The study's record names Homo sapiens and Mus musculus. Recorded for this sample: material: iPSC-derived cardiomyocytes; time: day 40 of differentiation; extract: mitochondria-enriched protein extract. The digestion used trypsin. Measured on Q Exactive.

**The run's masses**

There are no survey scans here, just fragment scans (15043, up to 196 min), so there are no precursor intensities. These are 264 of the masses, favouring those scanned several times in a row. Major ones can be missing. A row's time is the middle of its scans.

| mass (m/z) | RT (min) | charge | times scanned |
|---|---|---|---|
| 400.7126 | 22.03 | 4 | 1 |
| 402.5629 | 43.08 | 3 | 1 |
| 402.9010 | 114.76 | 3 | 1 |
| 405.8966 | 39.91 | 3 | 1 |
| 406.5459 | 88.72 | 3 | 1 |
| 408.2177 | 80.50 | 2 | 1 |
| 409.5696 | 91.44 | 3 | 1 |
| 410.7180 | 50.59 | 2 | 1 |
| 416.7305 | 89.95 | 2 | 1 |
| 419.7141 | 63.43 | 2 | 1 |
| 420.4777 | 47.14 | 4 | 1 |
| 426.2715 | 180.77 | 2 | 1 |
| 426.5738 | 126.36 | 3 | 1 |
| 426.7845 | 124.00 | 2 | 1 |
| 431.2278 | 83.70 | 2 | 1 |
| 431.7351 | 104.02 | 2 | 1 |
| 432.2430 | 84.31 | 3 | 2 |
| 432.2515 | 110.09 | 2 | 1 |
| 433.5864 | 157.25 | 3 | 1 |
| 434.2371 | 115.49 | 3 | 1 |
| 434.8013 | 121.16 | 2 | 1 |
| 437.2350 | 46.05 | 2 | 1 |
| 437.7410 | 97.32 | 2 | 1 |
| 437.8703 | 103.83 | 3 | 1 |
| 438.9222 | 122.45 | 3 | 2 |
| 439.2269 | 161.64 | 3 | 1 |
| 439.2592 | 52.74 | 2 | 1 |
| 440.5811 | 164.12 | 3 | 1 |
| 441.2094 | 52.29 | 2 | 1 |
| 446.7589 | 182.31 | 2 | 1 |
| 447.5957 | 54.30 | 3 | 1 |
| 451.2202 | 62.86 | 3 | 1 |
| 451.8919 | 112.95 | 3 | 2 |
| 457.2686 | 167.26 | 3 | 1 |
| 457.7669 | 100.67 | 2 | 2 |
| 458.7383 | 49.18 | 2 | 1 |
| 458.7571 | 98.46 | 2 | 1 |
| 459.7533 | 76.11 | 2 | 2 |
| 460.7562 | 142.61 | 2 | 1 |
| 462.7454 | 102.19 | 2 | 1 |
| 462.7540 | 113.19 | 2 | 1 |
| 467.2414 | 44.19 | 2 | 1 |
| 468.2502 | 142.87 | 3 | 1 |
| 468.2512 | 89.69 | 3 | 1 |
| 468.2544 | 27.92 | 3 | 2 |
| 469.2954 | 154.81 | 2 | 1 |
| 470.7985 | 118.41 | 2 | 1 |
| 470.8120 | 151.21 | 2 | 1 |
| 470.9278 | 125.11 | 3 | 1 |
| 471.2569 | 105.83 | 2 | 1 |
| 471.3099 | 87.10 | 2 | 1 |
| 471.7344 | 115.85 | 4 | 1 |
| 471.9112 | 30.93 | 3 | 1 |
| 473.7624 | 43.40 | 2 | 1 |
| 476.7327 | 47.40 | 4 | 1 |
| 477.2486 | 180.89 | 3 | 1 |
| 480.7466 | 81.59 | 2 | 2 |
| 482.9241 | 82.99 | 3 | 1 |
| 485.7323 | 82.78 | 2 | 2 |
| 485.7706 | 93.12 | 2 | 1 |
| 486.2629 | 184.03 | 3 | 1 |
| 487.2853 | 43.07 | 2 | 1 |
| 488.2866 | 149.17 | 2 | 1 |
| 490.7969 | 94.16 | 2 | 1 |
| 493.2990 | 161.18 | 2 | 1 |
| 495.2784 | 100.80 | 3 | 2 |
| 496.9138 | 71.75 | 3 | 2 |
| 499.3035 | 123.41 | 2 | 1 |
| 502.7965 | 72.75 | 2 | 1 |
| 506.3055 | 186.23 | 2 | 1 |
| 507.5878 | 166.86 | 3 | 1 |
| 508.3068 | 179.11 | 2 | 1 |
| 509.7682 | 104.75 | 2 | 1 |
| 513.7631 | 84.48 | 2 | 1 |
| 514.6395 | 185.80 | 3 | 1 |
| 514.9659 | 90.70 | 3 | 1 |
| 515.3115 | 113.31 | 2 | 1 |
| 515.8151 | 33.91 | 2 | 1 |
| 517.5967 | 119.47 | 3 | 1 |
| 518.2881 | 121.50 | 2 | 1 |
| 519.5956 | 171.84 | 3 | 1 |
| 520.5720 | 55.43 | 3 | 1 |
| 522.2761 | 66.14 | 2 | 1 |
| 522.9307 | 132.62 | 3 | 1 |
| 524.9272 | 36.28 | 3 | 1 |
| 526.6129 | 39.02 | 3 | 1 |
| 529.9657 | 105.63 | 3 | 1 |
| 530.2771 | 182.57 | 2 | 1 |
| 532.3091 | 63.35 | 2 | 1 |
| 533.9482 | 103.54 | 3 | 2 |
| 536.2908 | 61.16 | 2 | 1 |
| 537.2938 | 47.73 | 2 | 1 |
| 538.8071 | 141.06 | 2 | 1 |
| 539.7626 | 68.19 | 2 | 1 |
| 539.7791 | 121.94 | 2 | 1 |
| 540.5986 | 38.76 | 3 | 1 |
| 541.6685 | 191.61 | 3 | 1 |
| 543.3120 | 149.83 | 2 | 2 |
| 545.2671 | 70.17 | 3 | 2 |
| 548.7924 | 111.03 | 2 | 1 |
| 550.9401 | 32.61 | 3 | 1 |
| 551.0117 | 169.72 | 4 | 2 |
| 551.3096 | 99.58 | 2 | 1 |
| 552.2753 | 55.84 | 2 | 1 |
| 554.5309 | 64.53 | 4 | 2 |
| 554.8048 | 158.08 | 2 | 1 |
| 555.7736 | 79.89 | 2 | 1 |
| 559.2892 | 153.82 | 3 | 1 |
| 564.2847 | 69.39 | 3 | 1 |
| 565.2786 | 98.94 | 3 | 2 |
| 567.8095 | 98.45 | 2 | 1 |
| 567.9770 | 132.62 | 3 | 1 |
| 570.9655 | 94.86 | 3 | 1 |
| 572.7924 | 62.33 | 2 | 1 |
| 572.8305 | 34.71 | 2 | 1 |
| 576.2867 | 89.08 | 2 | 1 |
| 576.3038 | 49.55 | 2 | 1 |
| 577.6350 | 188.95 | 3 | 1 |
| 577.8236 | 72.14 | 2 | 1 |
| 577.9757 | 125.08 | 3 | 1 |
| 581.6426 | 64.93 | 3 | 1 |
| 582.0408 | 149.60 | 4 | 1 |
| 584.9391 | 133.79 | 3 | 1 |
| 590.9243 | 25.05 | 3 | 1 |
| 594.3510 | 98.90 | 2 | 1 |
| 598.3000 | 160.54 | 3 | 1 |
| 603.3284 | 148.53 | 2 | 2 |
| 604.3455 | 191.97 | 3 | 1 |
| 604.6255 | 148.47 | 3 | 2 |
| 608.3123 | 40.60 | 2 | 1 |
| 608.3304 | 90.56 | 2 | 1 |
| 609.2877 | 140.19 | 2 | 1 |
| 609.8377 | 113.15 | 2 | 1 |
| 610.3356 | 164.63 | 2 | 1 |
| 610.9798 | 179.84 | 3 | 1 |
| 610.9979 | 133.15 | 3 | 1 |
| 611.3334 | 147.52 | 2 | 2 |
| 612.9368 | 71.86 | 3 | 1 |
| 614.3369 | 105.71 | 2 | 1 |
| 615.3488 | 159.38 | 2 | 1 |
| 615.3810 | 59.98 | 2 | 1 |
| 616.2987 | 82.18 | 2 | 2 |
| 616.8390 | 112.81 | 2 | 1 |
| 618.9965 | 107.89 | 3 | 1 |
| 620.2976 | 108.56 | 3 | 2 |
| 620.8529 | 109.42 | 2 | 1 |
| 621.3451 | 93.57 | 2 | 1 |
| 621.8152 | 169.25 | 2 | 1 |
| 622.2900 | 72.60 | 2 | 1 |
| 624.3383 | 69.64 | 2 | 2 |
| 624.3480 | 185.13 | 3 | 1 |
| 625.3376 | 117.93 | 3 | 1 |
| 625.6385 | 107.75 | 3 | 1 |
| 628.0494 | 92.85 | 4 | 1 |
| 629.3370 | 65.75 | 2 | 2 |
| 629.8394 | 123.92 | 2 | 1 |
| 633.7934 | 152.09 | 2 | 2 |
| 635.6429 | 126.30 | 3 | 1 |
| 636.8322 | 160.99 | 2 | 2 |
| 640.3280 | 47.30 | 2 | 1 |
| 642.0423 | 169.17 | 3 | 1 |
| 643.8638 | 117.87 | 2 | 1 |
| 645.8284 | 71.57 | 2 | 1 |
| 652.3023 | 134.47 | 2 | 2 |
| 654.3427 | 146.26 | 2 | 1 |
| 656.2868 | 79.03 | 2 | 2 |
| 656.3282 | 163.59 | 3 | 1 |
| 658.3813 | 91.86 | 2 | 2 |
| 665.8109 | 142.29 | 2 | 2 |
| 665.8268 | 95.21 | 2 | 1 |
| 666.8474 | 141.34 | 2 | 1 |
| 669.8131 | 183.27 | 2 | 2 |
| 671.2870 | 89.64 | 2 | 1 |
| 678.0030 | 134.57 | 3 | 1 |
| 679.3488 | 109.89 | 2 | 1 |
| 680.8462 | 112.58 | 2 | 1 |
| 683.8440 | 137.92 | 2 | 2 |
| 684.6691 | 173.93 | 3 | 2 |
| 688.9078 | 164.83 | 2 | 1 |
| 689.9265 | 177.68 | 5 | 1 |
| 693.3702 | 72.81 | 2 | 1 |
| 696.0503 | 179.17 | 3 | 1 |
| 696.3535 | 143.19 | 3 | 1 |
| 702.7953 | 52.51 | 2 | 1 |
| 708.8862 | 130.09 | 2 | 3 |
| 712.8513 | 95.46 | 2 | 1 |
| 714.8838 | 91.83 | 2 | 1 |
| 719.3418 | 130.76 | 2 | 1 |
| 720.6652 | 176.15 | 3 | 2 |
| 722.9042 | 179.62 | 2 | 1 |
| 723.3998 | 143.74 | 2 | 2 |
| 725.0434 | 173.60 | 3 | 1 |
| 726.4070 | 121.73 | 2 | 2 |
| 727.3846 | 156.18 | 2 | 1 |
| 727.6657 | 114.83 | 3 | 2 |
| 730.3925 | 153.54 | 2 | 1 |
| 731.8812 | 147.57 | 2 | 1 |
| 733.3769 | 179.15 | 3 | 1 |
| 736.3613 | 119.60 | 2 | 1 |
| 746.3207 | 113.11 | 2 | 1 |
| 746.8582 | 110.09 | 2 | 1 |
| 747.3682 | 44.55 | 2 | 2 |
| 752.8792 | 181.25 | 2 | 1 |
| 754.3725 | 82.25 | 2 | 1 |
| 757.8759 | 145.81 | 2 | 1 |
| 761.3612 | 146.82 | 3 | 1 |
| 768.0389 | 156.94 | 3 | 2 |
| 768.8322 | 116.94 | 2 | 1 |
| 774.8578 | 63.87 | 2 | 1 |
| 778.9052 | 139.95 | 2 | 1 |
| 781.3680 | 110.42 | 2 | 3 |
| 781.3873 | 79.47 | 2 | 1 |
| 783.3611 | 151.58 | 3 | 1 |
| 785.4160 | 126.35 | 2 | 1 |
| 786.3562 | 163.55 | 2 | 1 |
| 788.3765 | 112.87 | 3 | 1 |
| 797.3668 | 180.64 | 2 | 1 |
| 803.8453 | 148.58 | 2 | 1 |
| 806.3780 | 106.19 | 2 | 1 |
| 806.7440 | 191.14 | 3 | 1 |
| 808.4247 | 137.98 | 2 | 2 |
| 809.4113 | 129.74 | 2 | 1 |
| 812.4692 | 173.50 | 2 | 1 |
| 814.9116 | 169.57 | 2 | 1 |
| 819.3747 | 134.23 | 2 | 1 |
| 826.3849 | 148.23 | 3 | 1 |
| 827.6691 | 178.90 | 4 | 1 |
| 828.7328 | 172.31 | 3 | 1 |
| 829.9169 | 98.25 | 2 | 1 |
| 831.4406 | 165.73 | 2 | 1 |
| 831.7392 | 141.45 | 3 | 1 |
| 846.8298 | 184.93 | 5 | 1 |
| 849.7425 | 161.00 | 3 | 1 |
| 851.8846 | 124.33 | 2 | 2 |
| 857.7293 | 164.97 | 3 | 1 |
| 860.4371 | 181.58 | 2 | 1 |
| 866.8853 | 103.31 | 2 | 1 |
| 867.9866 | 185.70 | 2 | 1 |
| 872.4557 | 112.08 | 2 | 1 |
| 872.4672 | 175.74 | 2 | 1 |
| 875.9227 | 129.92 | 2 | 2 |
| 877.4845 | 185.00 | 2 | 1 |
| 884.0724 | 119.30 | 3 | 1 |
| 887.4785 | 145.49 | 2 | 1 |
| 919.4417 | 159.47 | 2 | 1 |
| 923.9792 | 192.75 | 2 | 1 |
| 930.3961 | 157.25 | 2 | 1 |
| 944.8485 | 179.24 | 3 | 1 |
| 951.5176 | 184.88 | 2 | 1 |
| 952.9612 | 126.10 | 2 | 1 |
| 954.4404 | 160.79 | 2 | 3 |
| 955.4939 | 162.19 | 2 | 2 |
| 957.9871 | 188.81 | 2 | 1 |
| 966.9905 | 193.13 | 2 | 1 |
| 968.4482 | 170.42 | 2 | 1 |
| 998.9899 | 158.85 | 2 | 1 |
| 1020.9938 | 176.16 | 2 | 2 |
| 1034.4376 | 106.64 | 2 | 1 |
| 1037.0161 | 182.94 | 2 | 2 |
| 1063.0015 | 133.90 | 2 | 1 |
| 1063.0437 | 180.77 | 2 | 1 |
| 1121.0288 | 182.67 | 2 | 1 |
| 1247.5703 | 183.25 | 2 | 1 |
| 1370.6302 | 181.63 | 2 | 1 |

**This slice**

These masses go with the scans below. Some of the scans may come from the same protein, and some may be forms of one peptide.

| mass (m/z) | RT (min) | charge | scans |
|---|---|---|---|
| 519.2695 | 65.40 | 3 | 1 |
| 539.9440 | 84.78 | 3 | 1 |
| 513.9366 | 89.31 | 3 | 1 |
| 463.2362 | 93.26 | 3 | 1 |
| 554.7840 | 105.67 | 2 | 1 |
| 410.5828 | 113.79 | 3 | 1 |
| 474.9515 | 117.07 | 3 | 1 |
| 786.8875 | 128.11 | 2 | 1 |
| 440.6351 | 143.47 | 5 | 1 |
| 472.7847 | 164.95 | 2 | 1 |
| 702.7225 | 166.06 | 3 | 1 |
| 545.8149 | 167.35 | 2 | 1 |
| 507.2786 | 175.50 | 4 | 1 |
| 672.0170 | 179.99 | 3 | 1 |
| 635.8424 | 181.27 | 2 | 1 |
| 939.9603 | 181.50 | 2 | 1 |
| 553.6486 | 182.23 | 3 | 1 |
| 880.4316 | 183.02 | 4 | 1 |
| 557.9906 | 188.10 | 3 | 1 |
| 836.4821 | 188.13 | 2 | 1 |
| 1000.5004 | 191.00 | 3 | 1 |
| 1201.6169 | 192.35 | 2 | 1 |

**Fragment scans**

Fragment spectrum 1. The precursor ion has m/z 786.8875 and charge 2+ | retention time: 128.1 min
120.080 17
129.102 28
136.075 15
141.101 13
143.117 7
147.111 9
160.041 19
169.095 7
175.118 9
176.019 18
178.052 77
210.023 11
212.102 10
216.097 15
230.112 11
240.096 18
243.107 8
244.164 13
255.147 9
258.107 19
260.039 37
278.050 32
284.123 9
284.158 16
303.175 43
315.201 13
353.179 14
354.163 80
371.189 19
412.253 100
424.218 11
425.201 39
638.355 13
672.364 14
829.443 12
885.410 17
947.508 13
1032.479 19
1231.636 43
Possible identities:
1. QELAVFC[Carbamidomethyl]SPEPPAK - near certain
Source protein: Talin-1 (TLN1, Q9Y490)
Identified fragments: 120.080 F immonium, 129.102 y1-H2O, 141.101 int(PA-CO), 147.111 y1, 169.095 int(PA), 230.112 a2, 240.096 b2-H2O, 258.107 b2, 315.201 y3, 353.179 b3-H2O, 354.163 b3-NH3, 371.189 b3, 412.253 y4, 424.218 b4-H2O, 425.201 b4-NH3, 638.355 y6, 885.410 y8, 1032.479 b9

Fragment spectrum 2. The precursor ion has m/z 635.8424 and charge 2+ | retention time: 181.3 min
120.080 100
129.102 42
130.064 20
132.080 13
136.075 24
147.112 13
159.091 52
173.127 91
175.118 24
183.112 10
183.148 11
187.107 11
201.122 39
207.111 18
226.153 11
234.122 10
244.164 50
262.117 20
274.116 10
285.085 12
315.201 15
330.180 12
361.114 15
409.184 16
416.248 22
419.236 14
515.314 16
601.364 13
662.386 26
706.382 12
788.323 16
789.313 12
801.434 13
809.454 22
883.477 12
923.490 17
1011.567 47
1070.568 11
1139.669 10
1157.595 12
Possible identities:
1. ISFNFFVTAPK - near certain
Source protein: Angiotensin-converting enzyme 2 (ACE2, Q9BYF1)
Identified fragments: 120.080 F immonium, 129.102 y1-H2O, 147.112 y1, 173.127 a2, 183.112 b2-H2O, 201.122 b2, 226.153 y2-H2O, 234.122 int(FN-CO), 244.164 y2, 262.117 int(FN), 315.201 y3, 330.180 b3-H2O, 409.184 int(FNF), 416.248 y4, 515.314 y5, 662.386 y6, 809.454 y7, 923.490 y8, 1070.568 y9, 1157.595 y10

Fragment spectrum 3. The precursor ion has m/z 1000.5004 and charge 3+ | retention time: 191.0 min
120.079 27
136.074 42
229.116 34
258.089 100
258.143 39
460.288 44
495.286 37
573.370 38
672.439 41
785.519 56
Possible identities:
1. SVAFPC[Carbamidomethyl]ISTGVFGYPC[Carbamidomethyl]EAAAEIVLATLR - toss-up
Source protein: ADP-ribose glycohydrolase MACROD1 (MACROD1, Q9BQ69), if the peptide is right
Identified fragments: 120.079 F immonium, 136.074 Y immonium, 258.089 int(PC[Carbamidomethyl]), 258.143 b3, 460.288 y4, 573.370 y5, 672.439 y6, 785.519 y7

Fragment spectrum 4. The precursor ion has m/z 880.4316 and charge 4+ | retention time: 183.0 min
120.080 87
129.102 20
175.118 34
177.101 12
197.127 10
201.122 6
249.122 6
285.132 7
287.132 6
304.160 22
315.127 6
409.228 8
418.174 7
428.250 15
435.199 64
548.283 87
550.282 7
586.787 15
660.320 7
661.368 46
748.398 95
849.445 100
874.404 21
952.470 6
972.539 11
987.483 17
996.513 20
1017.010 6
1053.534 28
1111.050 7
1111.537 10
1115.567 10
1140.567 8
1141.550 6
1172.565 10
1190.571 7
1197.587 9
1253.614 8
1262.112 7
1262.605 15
Possible identities:
1. KLADQC[Carbamidomethyl]TGLQGFLVFHSFGGGTGSGFTSLLMER - near certain
Source protein: Tubulin alpha-1A chain (TUBA1A, Q71U36) (or a close relative)
Identified fragments: 120.080 F immonium, 175.118 y1, 201.122 int(SL), 249.122 int(FT), 285.132 int(FH), 287.132 y2-NH3, 304.160 y2, 315.127 int(ADQ), 418.174 y3-NH3, 428.250 b4, 435.199 y3, 548.283 y4, 586.787 b11^2, 660.320 b12^2, 661.368 y5, 748.398 y6, 849.445 y7, 874.404 b8, 987.483 b9, 996.513 y8, 1053.534 y9, 1111.050 b21^2, 1140.567 y10, 1172.565 b11, 1197.587 y11, 1262.112 b25^2, 1262.605 b25^2 13C

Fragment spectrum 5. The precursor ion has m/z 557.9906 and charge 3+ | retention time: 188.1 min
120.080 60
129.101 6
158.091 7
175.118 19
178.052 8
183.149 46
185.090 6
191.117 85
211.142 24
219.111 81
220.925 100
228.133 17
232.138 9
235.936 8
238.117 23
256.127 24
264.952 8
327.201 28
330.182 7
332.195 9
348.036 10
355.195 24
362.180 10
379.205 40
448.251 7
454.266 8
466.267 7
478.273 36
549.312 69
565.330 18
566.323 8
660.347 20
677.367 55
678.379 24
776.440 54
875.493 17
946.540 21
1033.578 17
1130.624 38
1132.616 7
Possible identities:
1. AFIPLPSAVVQAVFGR - near certain
Source protein: Epimerase family protein SDR39U1 (SDR39U1, Q9NRG7)
Identified fragments: 120.080 F immonium, 158.091 y1-NH3, 175.118 y1, 183.149 int(IP-CO), 185.090 int(PS), 191.117 a2, 211.142 int(IP), 219.111 b2, 228.133 int(VQ), 232.138 y2, 238.117 int(PSA-H2O), 256.127 int(PSA), 327.201 int(VVQ), 332.195 b3, 355.195 int(PSAV), 362.180 y3-NH3, 379.205 y3, 454.266 int(PSAVV), 478.273 y4, 549.312 y5, 565.330 int(PLPSAV), 660.347 y6-NH3, 677.367 y6, 776.440 y7, 875.493 y8, 946.540 y9, 1033.578 y10, 1130.624 y11

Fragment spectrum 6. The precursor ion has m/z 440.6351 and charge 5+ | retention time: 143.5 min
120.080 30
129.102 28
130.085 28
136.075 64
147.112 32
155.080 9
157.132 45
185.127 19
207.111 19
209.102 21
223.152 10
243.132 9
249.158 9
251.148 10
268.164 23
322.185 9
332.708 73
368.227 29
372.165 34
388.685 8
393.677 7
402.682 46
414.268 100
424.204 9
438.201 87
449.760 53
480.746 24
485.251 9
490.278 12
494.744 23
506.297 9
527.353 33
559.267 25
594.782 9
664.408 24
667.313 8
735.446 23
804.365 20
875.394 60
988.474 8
Possible identities:
1. KRTVDWALAEYMAFGSLLK - toss-up
Source protein: 2-oxoglutarate dehydrogenase-like, mitochondrial (Ogdhl, E9Q7L0, Mus musculus), if the peptide is right
Identified fragments: 120.080 F immonium, 129.102 y1-H2O, 130.085 y1-NH3, 136.075 Y immonium, 147.112 y1, 332.708 y6^2, 368.227 y7^2, 664.408 y6, 735.446 y7

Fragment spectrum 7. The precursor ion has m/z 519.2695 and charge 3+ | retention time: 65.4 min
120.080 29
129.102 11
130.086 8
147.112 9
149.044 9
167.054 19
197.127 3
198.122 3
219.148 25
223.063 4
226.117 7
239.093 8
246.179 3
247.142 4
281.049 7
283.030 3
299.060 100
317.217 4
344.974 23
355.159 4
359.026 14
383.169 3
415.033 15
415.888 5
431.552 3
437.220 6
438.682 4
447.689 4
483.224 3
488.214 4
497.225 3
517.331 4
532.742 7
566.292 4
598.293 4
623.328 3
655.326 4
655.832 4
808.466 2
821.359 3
Possible identities:
1. FVPQEM[Oxidation]GPHTVAVK - very likely
Source protein: Filamin-C (FLNC, Q14315)
Identified fragments: 120.080 F immonium, 129.102 y1-H2O, 130.086 y1-NH3, 147.112 y1, 219.148 a2, 246.179 y2, 247.142 b2, 317.217 y3, 355.159 int(PQE), 437.220 y12^3, 517.331 y5, 598.293 y11-NH3^2, 623.328 y12-CH4SO^2, 655.326 y12^2, 655.832 y12^2 13C, 808.466 y8

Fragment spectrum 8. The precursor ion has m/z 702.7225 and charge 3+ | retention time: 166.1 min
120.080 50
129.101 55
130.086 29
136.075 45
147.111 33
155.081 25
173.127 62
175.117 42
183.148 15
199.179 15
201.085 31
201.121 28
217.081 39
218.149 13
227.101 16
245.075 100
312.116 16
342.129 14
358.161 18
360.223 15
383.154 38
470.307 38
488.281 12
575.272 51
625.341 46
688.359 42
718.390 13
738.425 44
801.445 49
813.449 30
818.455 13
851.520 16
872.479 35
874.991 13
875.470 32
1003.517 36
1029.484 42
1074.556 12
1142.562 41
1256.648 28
Possible identities:
1. DELLSARDEILLLHQAAAK - near certain
Source protein: Sarcolemmal membrane-associated protein (SLMAP, Q14BN4)
Identified fragments: 129.101 y1-H2O, 130.086 y1-NH3, 147.111 y1, 201.121 y2-NH3, 217.081 a2, 218.149 y2, 245.075 b2, 358.161 b3, 360.223 y4, 488.281 y5, 625.341 y6, 738.425 y7, 818.455 y15^2, 851.520 y8, 874.991 y16^2, 1029.484 b9, 1142.562 b10

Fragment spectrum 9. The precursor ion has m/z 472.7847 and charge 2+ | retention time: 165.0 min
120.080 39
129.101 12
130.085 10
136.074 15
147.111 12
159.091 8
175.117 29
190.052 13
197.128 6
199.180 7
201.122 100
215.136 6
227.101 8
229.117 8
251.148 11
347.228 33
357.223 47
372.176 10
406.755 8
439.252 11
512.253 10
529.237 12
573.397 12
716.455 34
Possible identities: unassigned

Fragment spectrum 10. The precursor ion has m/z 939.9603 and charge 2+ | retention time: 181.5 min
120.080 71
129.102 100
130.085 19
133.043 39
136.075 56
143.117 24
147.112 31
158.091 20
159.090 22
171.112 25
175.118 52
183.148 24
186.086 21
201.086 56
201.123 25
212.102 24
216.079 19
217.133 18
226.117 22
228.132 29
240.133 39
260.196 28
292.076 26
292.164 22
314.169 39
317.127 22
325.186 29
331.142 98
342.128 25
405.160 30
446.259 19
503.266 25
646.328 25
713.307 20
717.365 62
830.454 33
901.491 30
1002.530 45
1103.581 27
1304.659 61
Possible identities:
1. AVC[Carbamidomethyl]MLSNTTAIAE[Methyl]AWAR - very likely
Source protein: Tubulin alpha-1A chain (TUBA1A, Q71U36) (or a close relative)
Identified fragments: 133.043 C(cam) immonium, 143.117 a2, 158.091 y1-NH3, 159.090 W immonium, 171.112 b2, 175.118 y1, 331.142 b3, 405.160 int(C[Carbamidomethyl]ML), 503.266 y4, 646.328 y5, 717.365 y6, 830.454 y7, 901.491 y8, 1002.530 y9, 1103.581 y10, 1304.659 y12

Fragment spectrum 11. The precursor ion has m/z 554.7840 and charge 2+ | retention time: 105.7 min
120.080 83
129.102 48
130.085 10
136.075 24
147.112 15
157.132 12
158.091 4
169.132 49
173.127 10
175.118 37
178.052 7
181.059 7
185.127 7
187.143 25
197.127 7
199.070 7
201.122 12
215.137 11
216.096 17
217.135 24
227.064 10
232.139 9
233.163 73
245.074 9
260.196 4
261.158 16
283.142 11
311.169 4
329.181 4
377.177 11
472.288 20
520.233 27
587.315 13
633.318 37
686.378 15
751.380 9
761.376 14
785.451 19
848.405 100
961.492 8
Possible identities:
1. FLSQIE[Methyl]SDR - very likely
Source protein: Hexokinase-1 (HK1, P19367) (or a close relative)
Identified fragments: 120.080 F immonium, 158.091 y1-NH3, 173.127 int(LS-CO), 175.118 y1, 201.122 int(LS), 216.096 int(SQ), 233.163 a2, 261.158 b2, 311.169 int(LSQ-H2O), 329.181 int(LSQ), 377.177 y3, 520.233 y4, 633.318 y5, 761.376 y6, 848.405 y7, 961.492 y8

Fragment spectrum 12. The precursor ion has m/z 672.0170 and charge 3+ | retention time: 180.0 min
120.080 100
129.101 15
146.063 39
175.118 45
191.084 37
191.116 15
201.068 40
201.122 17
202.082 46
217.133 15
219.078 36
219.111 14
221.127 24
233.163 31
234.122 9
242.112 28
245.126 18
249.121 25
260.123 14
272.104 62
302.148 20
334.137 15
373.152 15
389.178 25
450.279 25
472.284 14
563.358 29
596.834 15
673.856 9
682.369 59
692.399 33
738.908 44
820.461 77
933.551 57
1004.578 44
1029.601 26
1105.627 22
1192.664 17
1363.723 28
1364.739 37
Possible identities:
1. MSATFIGNSTAIQELFKR - near certain
Source protein: Tubulin beta-4B chain (TUBB4B, P68371) (or a close relative)
Identified fragments: 120.080 F immonium, 175.118 y1, 191.084 a2, 201.068 b2-H2O, 202.082 int(NS), 217.133 y3-NH3^2, 219.078 b2, 221.127 int(TF-CO), 242.112 int(SAT-H2O), 249.121 int(TF), 260.123 int(SAT), 272.104 b3-H2O, 373.152 b4-H2O, 450.279 y3, 563.358 y4, 596.834 y10^2, 673.856 y12-NH3^2, 682.369 y12^2, 692.399 y5, 738.908 y13^2, 820.461 y6, 933.551 y7, 1004.578 y8, 1105.627 y9, 1192.664 y10, 1363.723 y12

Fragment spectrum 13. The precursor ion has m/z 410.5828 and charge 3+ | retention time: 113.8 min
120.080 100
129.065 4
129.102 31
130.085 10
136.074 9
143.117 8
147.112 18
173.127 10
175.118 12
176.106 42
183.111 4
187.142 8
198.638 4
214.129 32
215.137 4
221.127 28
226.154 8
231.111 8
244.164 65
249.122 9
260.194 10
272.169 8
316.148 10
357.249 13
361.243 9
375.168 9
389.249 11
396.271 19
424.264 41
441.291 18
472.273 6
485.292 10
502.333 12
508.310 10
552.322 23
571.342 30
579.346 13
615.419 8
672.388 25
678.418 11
Possible identities:
1. RGPLQVAFTIK - near certain
Source protein: NADPH:adrenodoxin oxidoreductase, mitochondrial (FDXR, P22570)
Identified fragments: 120.080 F immonium, 129.102 y1-H2O, 130.085 y1-NH3, 147.112 y1, 214.129 b2, 260.194 y2, 361.243 y3, 396.271 a4, 424.264 b4, 508.310 y4, 552.322 b5, 579.346 y5, 678.418 y6

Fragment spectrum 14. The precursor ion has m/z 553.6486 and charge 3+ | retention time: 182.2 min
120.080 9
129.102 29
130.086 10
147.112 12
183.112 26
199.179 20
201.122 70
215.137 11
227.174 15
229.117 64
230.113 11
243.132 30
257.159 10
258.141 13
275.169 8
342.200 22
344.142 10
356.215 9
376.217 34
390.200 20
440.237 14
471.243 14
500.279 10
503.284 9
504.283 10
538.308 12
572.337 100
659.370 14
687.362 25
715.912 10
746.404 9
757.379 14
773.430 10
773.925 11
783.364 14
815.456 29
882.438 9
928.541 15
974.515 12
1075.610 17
Possible identities:
1. DLINKM[Oxidation]LTINPSKR - very likely
2. LDTELGALMITIAGLK - long shot
The evidence is split between these peptides.
Source protein: Calcium/calmodulin-dependent protein kinase type II subunit alpha (CAMK2A, Q9UQM7)
Identified fragments under the best match: 201.122 a2, 229.117 b2, 342.200 b3, 538.308 y9^2, 659.370 y11^2, 715.912 y12^2, 928.541 y8, 1075.610 y9

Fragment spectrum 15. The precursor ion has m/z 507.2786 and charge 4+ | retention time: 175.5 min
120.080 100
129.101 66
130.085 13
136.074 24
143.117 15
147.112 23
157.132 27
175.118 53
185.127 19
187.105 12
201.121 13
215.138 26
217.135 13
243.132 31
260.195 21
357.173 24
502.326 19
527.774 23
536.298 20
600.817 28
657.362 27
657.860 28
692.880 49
Possible identities:
1. LENVSVALEFLEREHIK - near certain
Source protein: Filamin-C (FLNC, Q14315)
Identified fragments: 120.080 F immonium, 129.101 y1-H2O, 130.085 y1-NH3, 147.112 y1, 157.132 int(AL-CO), 185.127 int(AL), 187.105 int(VS), 215.138 a2, 243.132 b2, 260.195 y2, 357.173 b3, 536.298 y8^2, 600.817 y9^2, 657.362 y10^2, 657.860 y10^2 13C, 692.880 y11^2

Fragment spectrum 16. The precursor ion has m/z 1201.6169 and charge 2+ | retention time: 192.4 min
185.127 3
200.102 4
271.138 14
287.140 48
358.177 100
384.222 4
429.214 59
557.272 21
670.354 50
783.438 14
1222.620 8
Possible identities:
1. [Acetyl]-MIAAQLLAYYFTELKDDQVK - very likely
Source protein: Hexokinase-1 (HK1, P19367)
Identified fragments: 185.127 int(IA), 200.102 int(AQ), 271.138 int(AAQ), 287.140 b2, 358.177 b3, 384.222 int(IAAQ), 429.214 b4, 557.272 b5, 670.354 b6, 783.438 b7, 1222.620 y10

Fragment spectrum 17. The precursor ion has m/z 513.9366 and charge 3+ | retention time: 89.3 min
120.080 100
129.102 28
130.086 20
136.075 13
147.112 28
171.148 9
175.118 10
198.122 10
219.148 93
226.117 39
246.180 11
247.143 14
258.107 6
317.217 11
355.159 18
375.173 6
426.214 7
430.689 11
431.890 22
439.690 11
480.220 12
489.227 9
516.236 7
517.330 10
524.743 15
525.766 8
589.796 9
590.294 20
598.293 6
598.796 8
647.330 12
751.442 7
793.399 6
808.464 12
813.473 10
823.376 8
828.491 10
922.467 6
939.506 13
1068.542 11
Compared with scan 7, the neutral mass is about 16.00 Da lighter. Shared peaks include that scan's b2, y1, y2, y3, y5 and y8. Moved by the same mass, divided by the ion's charge: that scan's y12^2 to 647.330, y12^3 to 431.890.
Possible identities:
1. FVPQEMGPHTVAVK - near certain
Source protein: Filamin-C (FLNC, Q14315)
Identified fragments: 120.080 F immonium, 129.102 y1-H2O, 130.086 y1-NH3, 147.112 y1, 198.122 int(PQ-CO), 219.148 a2, 226.117 int(PQ), 246.180 y2, 247.143 b2, 258.107 int(QE), 317.217 y3, 355.159 int(PQE), 431.890 y12^3, 517.330 y5, 525.766 y10-H2O^2, 589.796 y11-H2O^2, 590.294 y11-NH3^2, 647.330 y12^2, 751.442 y7, 808.464 y8, 922.467 y9-NH3, 939.506 y9, 1068.542 y10

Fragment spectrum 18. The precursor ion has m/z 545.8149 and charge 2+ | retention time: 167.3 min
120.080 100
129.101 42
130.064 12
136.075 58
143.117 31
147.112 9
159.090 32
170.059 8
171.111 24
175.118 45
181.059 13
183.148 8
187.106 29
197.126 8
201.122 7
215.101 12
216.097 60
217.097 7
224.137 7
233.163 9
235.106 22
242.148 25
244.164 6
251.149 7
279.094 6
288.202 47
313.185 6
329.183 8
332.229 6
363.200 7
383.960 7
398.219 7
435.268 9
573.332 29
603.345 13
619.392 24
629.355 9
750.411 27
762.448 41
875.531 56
Possible identities:
1. GLAVFISDIR - very likely
Source protein: AP-2 complex subunit alpha-1 (AP2A1, O95782) (or a close relative)
Identified fragments: 120.080 F immonium, 143.117 a2, 171.111 b2, 175.118 y1, 224.137 b3-H2O, 242.148 b3, 288.202 y2, 603.345 y5, 750.411 y6
Probable co-eluting peptide: AGSLEVVFIR [z=2] - 216.097 b3, 329.183 b4, 435.268 y3, 762.448 y6, 875.531 y7

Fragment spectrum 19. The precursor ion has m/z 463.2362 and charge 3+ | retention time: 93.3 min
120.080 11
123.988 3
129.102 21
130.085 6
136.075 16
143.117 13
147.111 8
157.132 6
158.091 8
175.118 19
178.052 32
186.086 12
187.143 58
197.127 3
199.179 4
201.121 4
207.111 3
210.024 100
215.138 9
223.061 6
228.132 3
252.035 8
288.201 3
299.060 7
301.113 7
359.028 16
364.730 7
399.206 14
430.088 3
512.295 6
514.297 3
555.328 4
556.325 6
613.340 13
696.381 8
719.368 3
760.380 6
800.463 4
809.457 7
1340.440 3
Possible identities:
1. TLNADLM[Oxidation]TLSHR - near certain
Source protein: Laminin subunit alpha-1 (LAMA1, P25391)
Identified fragments: 158.091 y1-NH3, 175.118 y1, 187.143 a2, 197.127 b2-H2O, 215.138 b2, 301.113 int(NAD), 399.206 y3, 512.295 y4, 613.340 y5, 696.381 y6-CH4SO, 760.380 y6, 809.457 y7-CH4SO

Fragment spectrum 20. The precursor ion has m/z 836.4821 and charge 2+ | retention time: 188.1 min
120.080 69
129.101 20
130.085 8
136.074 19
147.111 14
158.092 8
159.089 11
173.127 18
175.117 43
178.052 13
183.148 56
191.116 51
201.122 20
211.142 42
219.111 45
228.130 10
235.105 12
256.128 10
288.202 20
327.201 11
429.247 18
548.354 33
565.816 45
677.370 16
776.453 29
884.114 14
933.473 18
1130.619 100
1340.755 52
The same neutral mass as scan 5, in a different charge state and at about the same time. Shared peaks include that scan's b2, y1, y6 and y11.
Possible identities:
1. AFIPLPSAVVQAVFGR - very likely
Source protein: Epimerase family protein SDR39U1 (SDR39U1, Q9NRG7)
Identified fragments: 120.080 F immonium, 158.092 y1-NH3, 175.117 y1, 183.148 int(IP-CO), 191.116 a2, 211.142 int(IP), 219.111 b2, 228.130 int(VQ), 256.128 int(PSA), 327.201 int(VVQ), 429.247 b4, 565.816 y11^2, 677.370 y6, 1130.619 y11, 1340.755 y13

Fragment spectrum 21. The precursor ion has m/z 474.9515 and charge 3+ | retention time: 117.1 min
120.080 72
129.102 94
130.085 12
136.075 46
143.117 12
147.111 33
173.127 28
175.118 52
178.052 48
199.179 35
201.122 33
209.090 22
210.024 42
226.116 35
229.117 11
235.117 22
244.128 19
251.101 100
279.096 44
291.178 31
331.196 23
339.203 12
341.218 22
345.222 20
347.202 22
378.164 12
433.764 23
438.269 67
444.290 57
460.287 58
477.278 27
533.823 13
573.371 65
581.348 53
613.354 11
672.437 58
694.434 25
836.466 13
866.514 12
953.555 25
Possible identities:
1. DKLLSTALHVAVR - near certain
Source protein: Ankyrin repeat domain-containing protein 1 (Ankrd1, Q9CR42, Mus musculus)
Identified fragments: 175.118 y1, 226.116 b2-H2O, 244.128 b2, 291.178 y5^2, 339.203 b3-H2O, 345.222 y3, 433.764 y8^2, 444.290 y4, 477.278 y9^2, 533.823 y10^2, 581.348 y5, 694.434 y6, 866.514 y8, 953.555 y9

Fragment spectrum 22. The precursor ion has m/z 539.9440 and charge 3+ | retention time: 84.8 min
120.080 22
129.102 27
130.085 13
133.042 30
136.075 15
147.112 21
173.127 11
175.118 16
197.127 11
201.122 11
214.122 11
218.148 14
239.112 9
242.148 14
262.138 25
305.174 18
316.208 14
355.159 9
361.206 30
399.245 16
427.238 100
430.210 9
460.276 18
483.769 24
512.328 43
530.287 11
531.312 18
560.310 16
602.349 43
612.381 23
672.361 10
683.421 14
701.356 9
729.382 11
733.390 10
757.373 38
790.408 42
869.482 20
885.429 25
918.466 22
Possible identities:
1. RAAQLC[Carbamidomethyl]GAGMAAVVDK - near certain
Source protein: Hexokinase-1 (HK1, P19367) (or a close relative)
Identified fragments: 129.102 y1-H2O, 130.085 y1-NH3, 133.042 C(cam) immonium, 147.112 y1, 214.122 b4^2, 242.148 int(QL), 262.138 y2, 361.206 y3, 399.245 a4, 427.238 b4, 460.276 y4, 531.312 y5, 602.349 y6, 729.382 a7, 733.390 y7, 757.373 b7, 790.408 y8, 885.429 b9, 918.466 y10

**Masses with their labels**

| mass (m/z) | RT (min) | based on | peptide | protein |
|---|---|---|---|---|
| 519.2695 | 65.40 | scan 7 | FVPQEM[Oxidation]GPHTVAVK | FLNC |
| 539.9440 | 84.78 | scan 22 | RAAQLC[Carbamidomethyl]GAGMAAVVDK | HK1 (or a close relative) |
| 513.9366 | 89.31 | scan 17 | FVPQEMGPHTVAVK | FLNC |
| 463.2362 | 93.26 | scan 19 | TLNADLM[Oxidation]TLSHR | LAMA1 |
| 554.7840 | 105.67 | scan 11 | FLSQIE[Methyl]SDR | HK1 (or a close relative) |
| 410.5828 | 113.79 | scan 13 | RGPLQVAFTIK | FDXR |
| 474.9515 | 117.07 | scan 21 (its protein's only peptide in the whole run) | DKLLSTALHVAVR | Ankrd1 (rests on one peptide) |
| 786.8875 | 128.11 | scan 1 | QELAVFC[Carbamidomethyl]SPEPPAK | TLN1 |
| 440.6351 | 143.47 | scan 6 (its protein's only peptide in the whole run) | KRTVDWALAEYMAFGSLLK (uncertain) | Ogdhl, if the peptide is right (rests on one peptide) |
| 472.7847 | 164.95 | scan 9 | unknown | - |
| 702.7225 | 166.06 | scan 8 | DELLSARDEILLLHQAAAK | SLMAP |
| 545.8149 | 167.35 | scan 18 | GLAVFISDIR | AP2A1 (or a close relative) |
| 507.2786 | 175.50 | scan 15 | LENVSVALEFLEREHIK | FLNC |
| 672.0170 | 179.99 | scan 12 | MSATFIGNSTAIQELFKR | TUBB4B (or a close relative) |
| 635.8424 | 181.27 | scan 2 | ISFNFFVTAPK | ACE2 |
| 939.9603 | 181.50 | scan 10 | AVC[Carbamidomethyl]MLSNTTAIAE[Methyl]AWAR | TUBA1A (or a close relative) |
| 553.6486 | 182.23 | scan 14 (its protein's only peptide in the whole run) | DLINKM[Oxidation]LTINPSKR | CAMK2A (rests on one peptide) |
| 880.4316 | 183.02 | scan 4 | KLADQC[Carbamidomethyl]TGLQGFLVFHSFGGGTGSGFTSLLMER | TUBA1A (or a close relative) |
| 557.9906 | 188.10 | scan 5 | AFIPLPSAVVQAVFGR | SDR39U1 |
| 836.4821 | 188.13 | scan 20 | AFIPLPSAVVQAVFGR | SDR39U1 |
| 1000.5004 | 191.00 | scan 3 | SVAFPC[Carbamidomethyl]ISTGVFGYPC[Carbamidomethyl]EAAAEIVLATLR (uncertain) | MACROD1, if the peptide is right |
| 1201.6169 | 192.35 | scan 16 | [Acetyl]-MIAAQLLAYYFTELKDDQVK | HK1 |

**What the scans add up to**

- Scans 4 and 10: 2 peptides of Tubulin alpha-1A chain (TUBA1A, Q71U36). These scans cover residues 124-156 and 374-390 of its 451 residues. Each could also come from a close relative.
- Scans 7, 15 and 17: 2 peptides of Filamin-C (FLNC, Q14315). These scans cover residues 97-113 and 2278-2291 of its 2725 residues.
- Scans 11, 16 and 22: 3 peptides of Hexokinase-1 (HK1, P19367). These scans cover residues 1-20, 786-794 and 829-844 of its 917 residues. 2 of the peptides could also come from a close relative.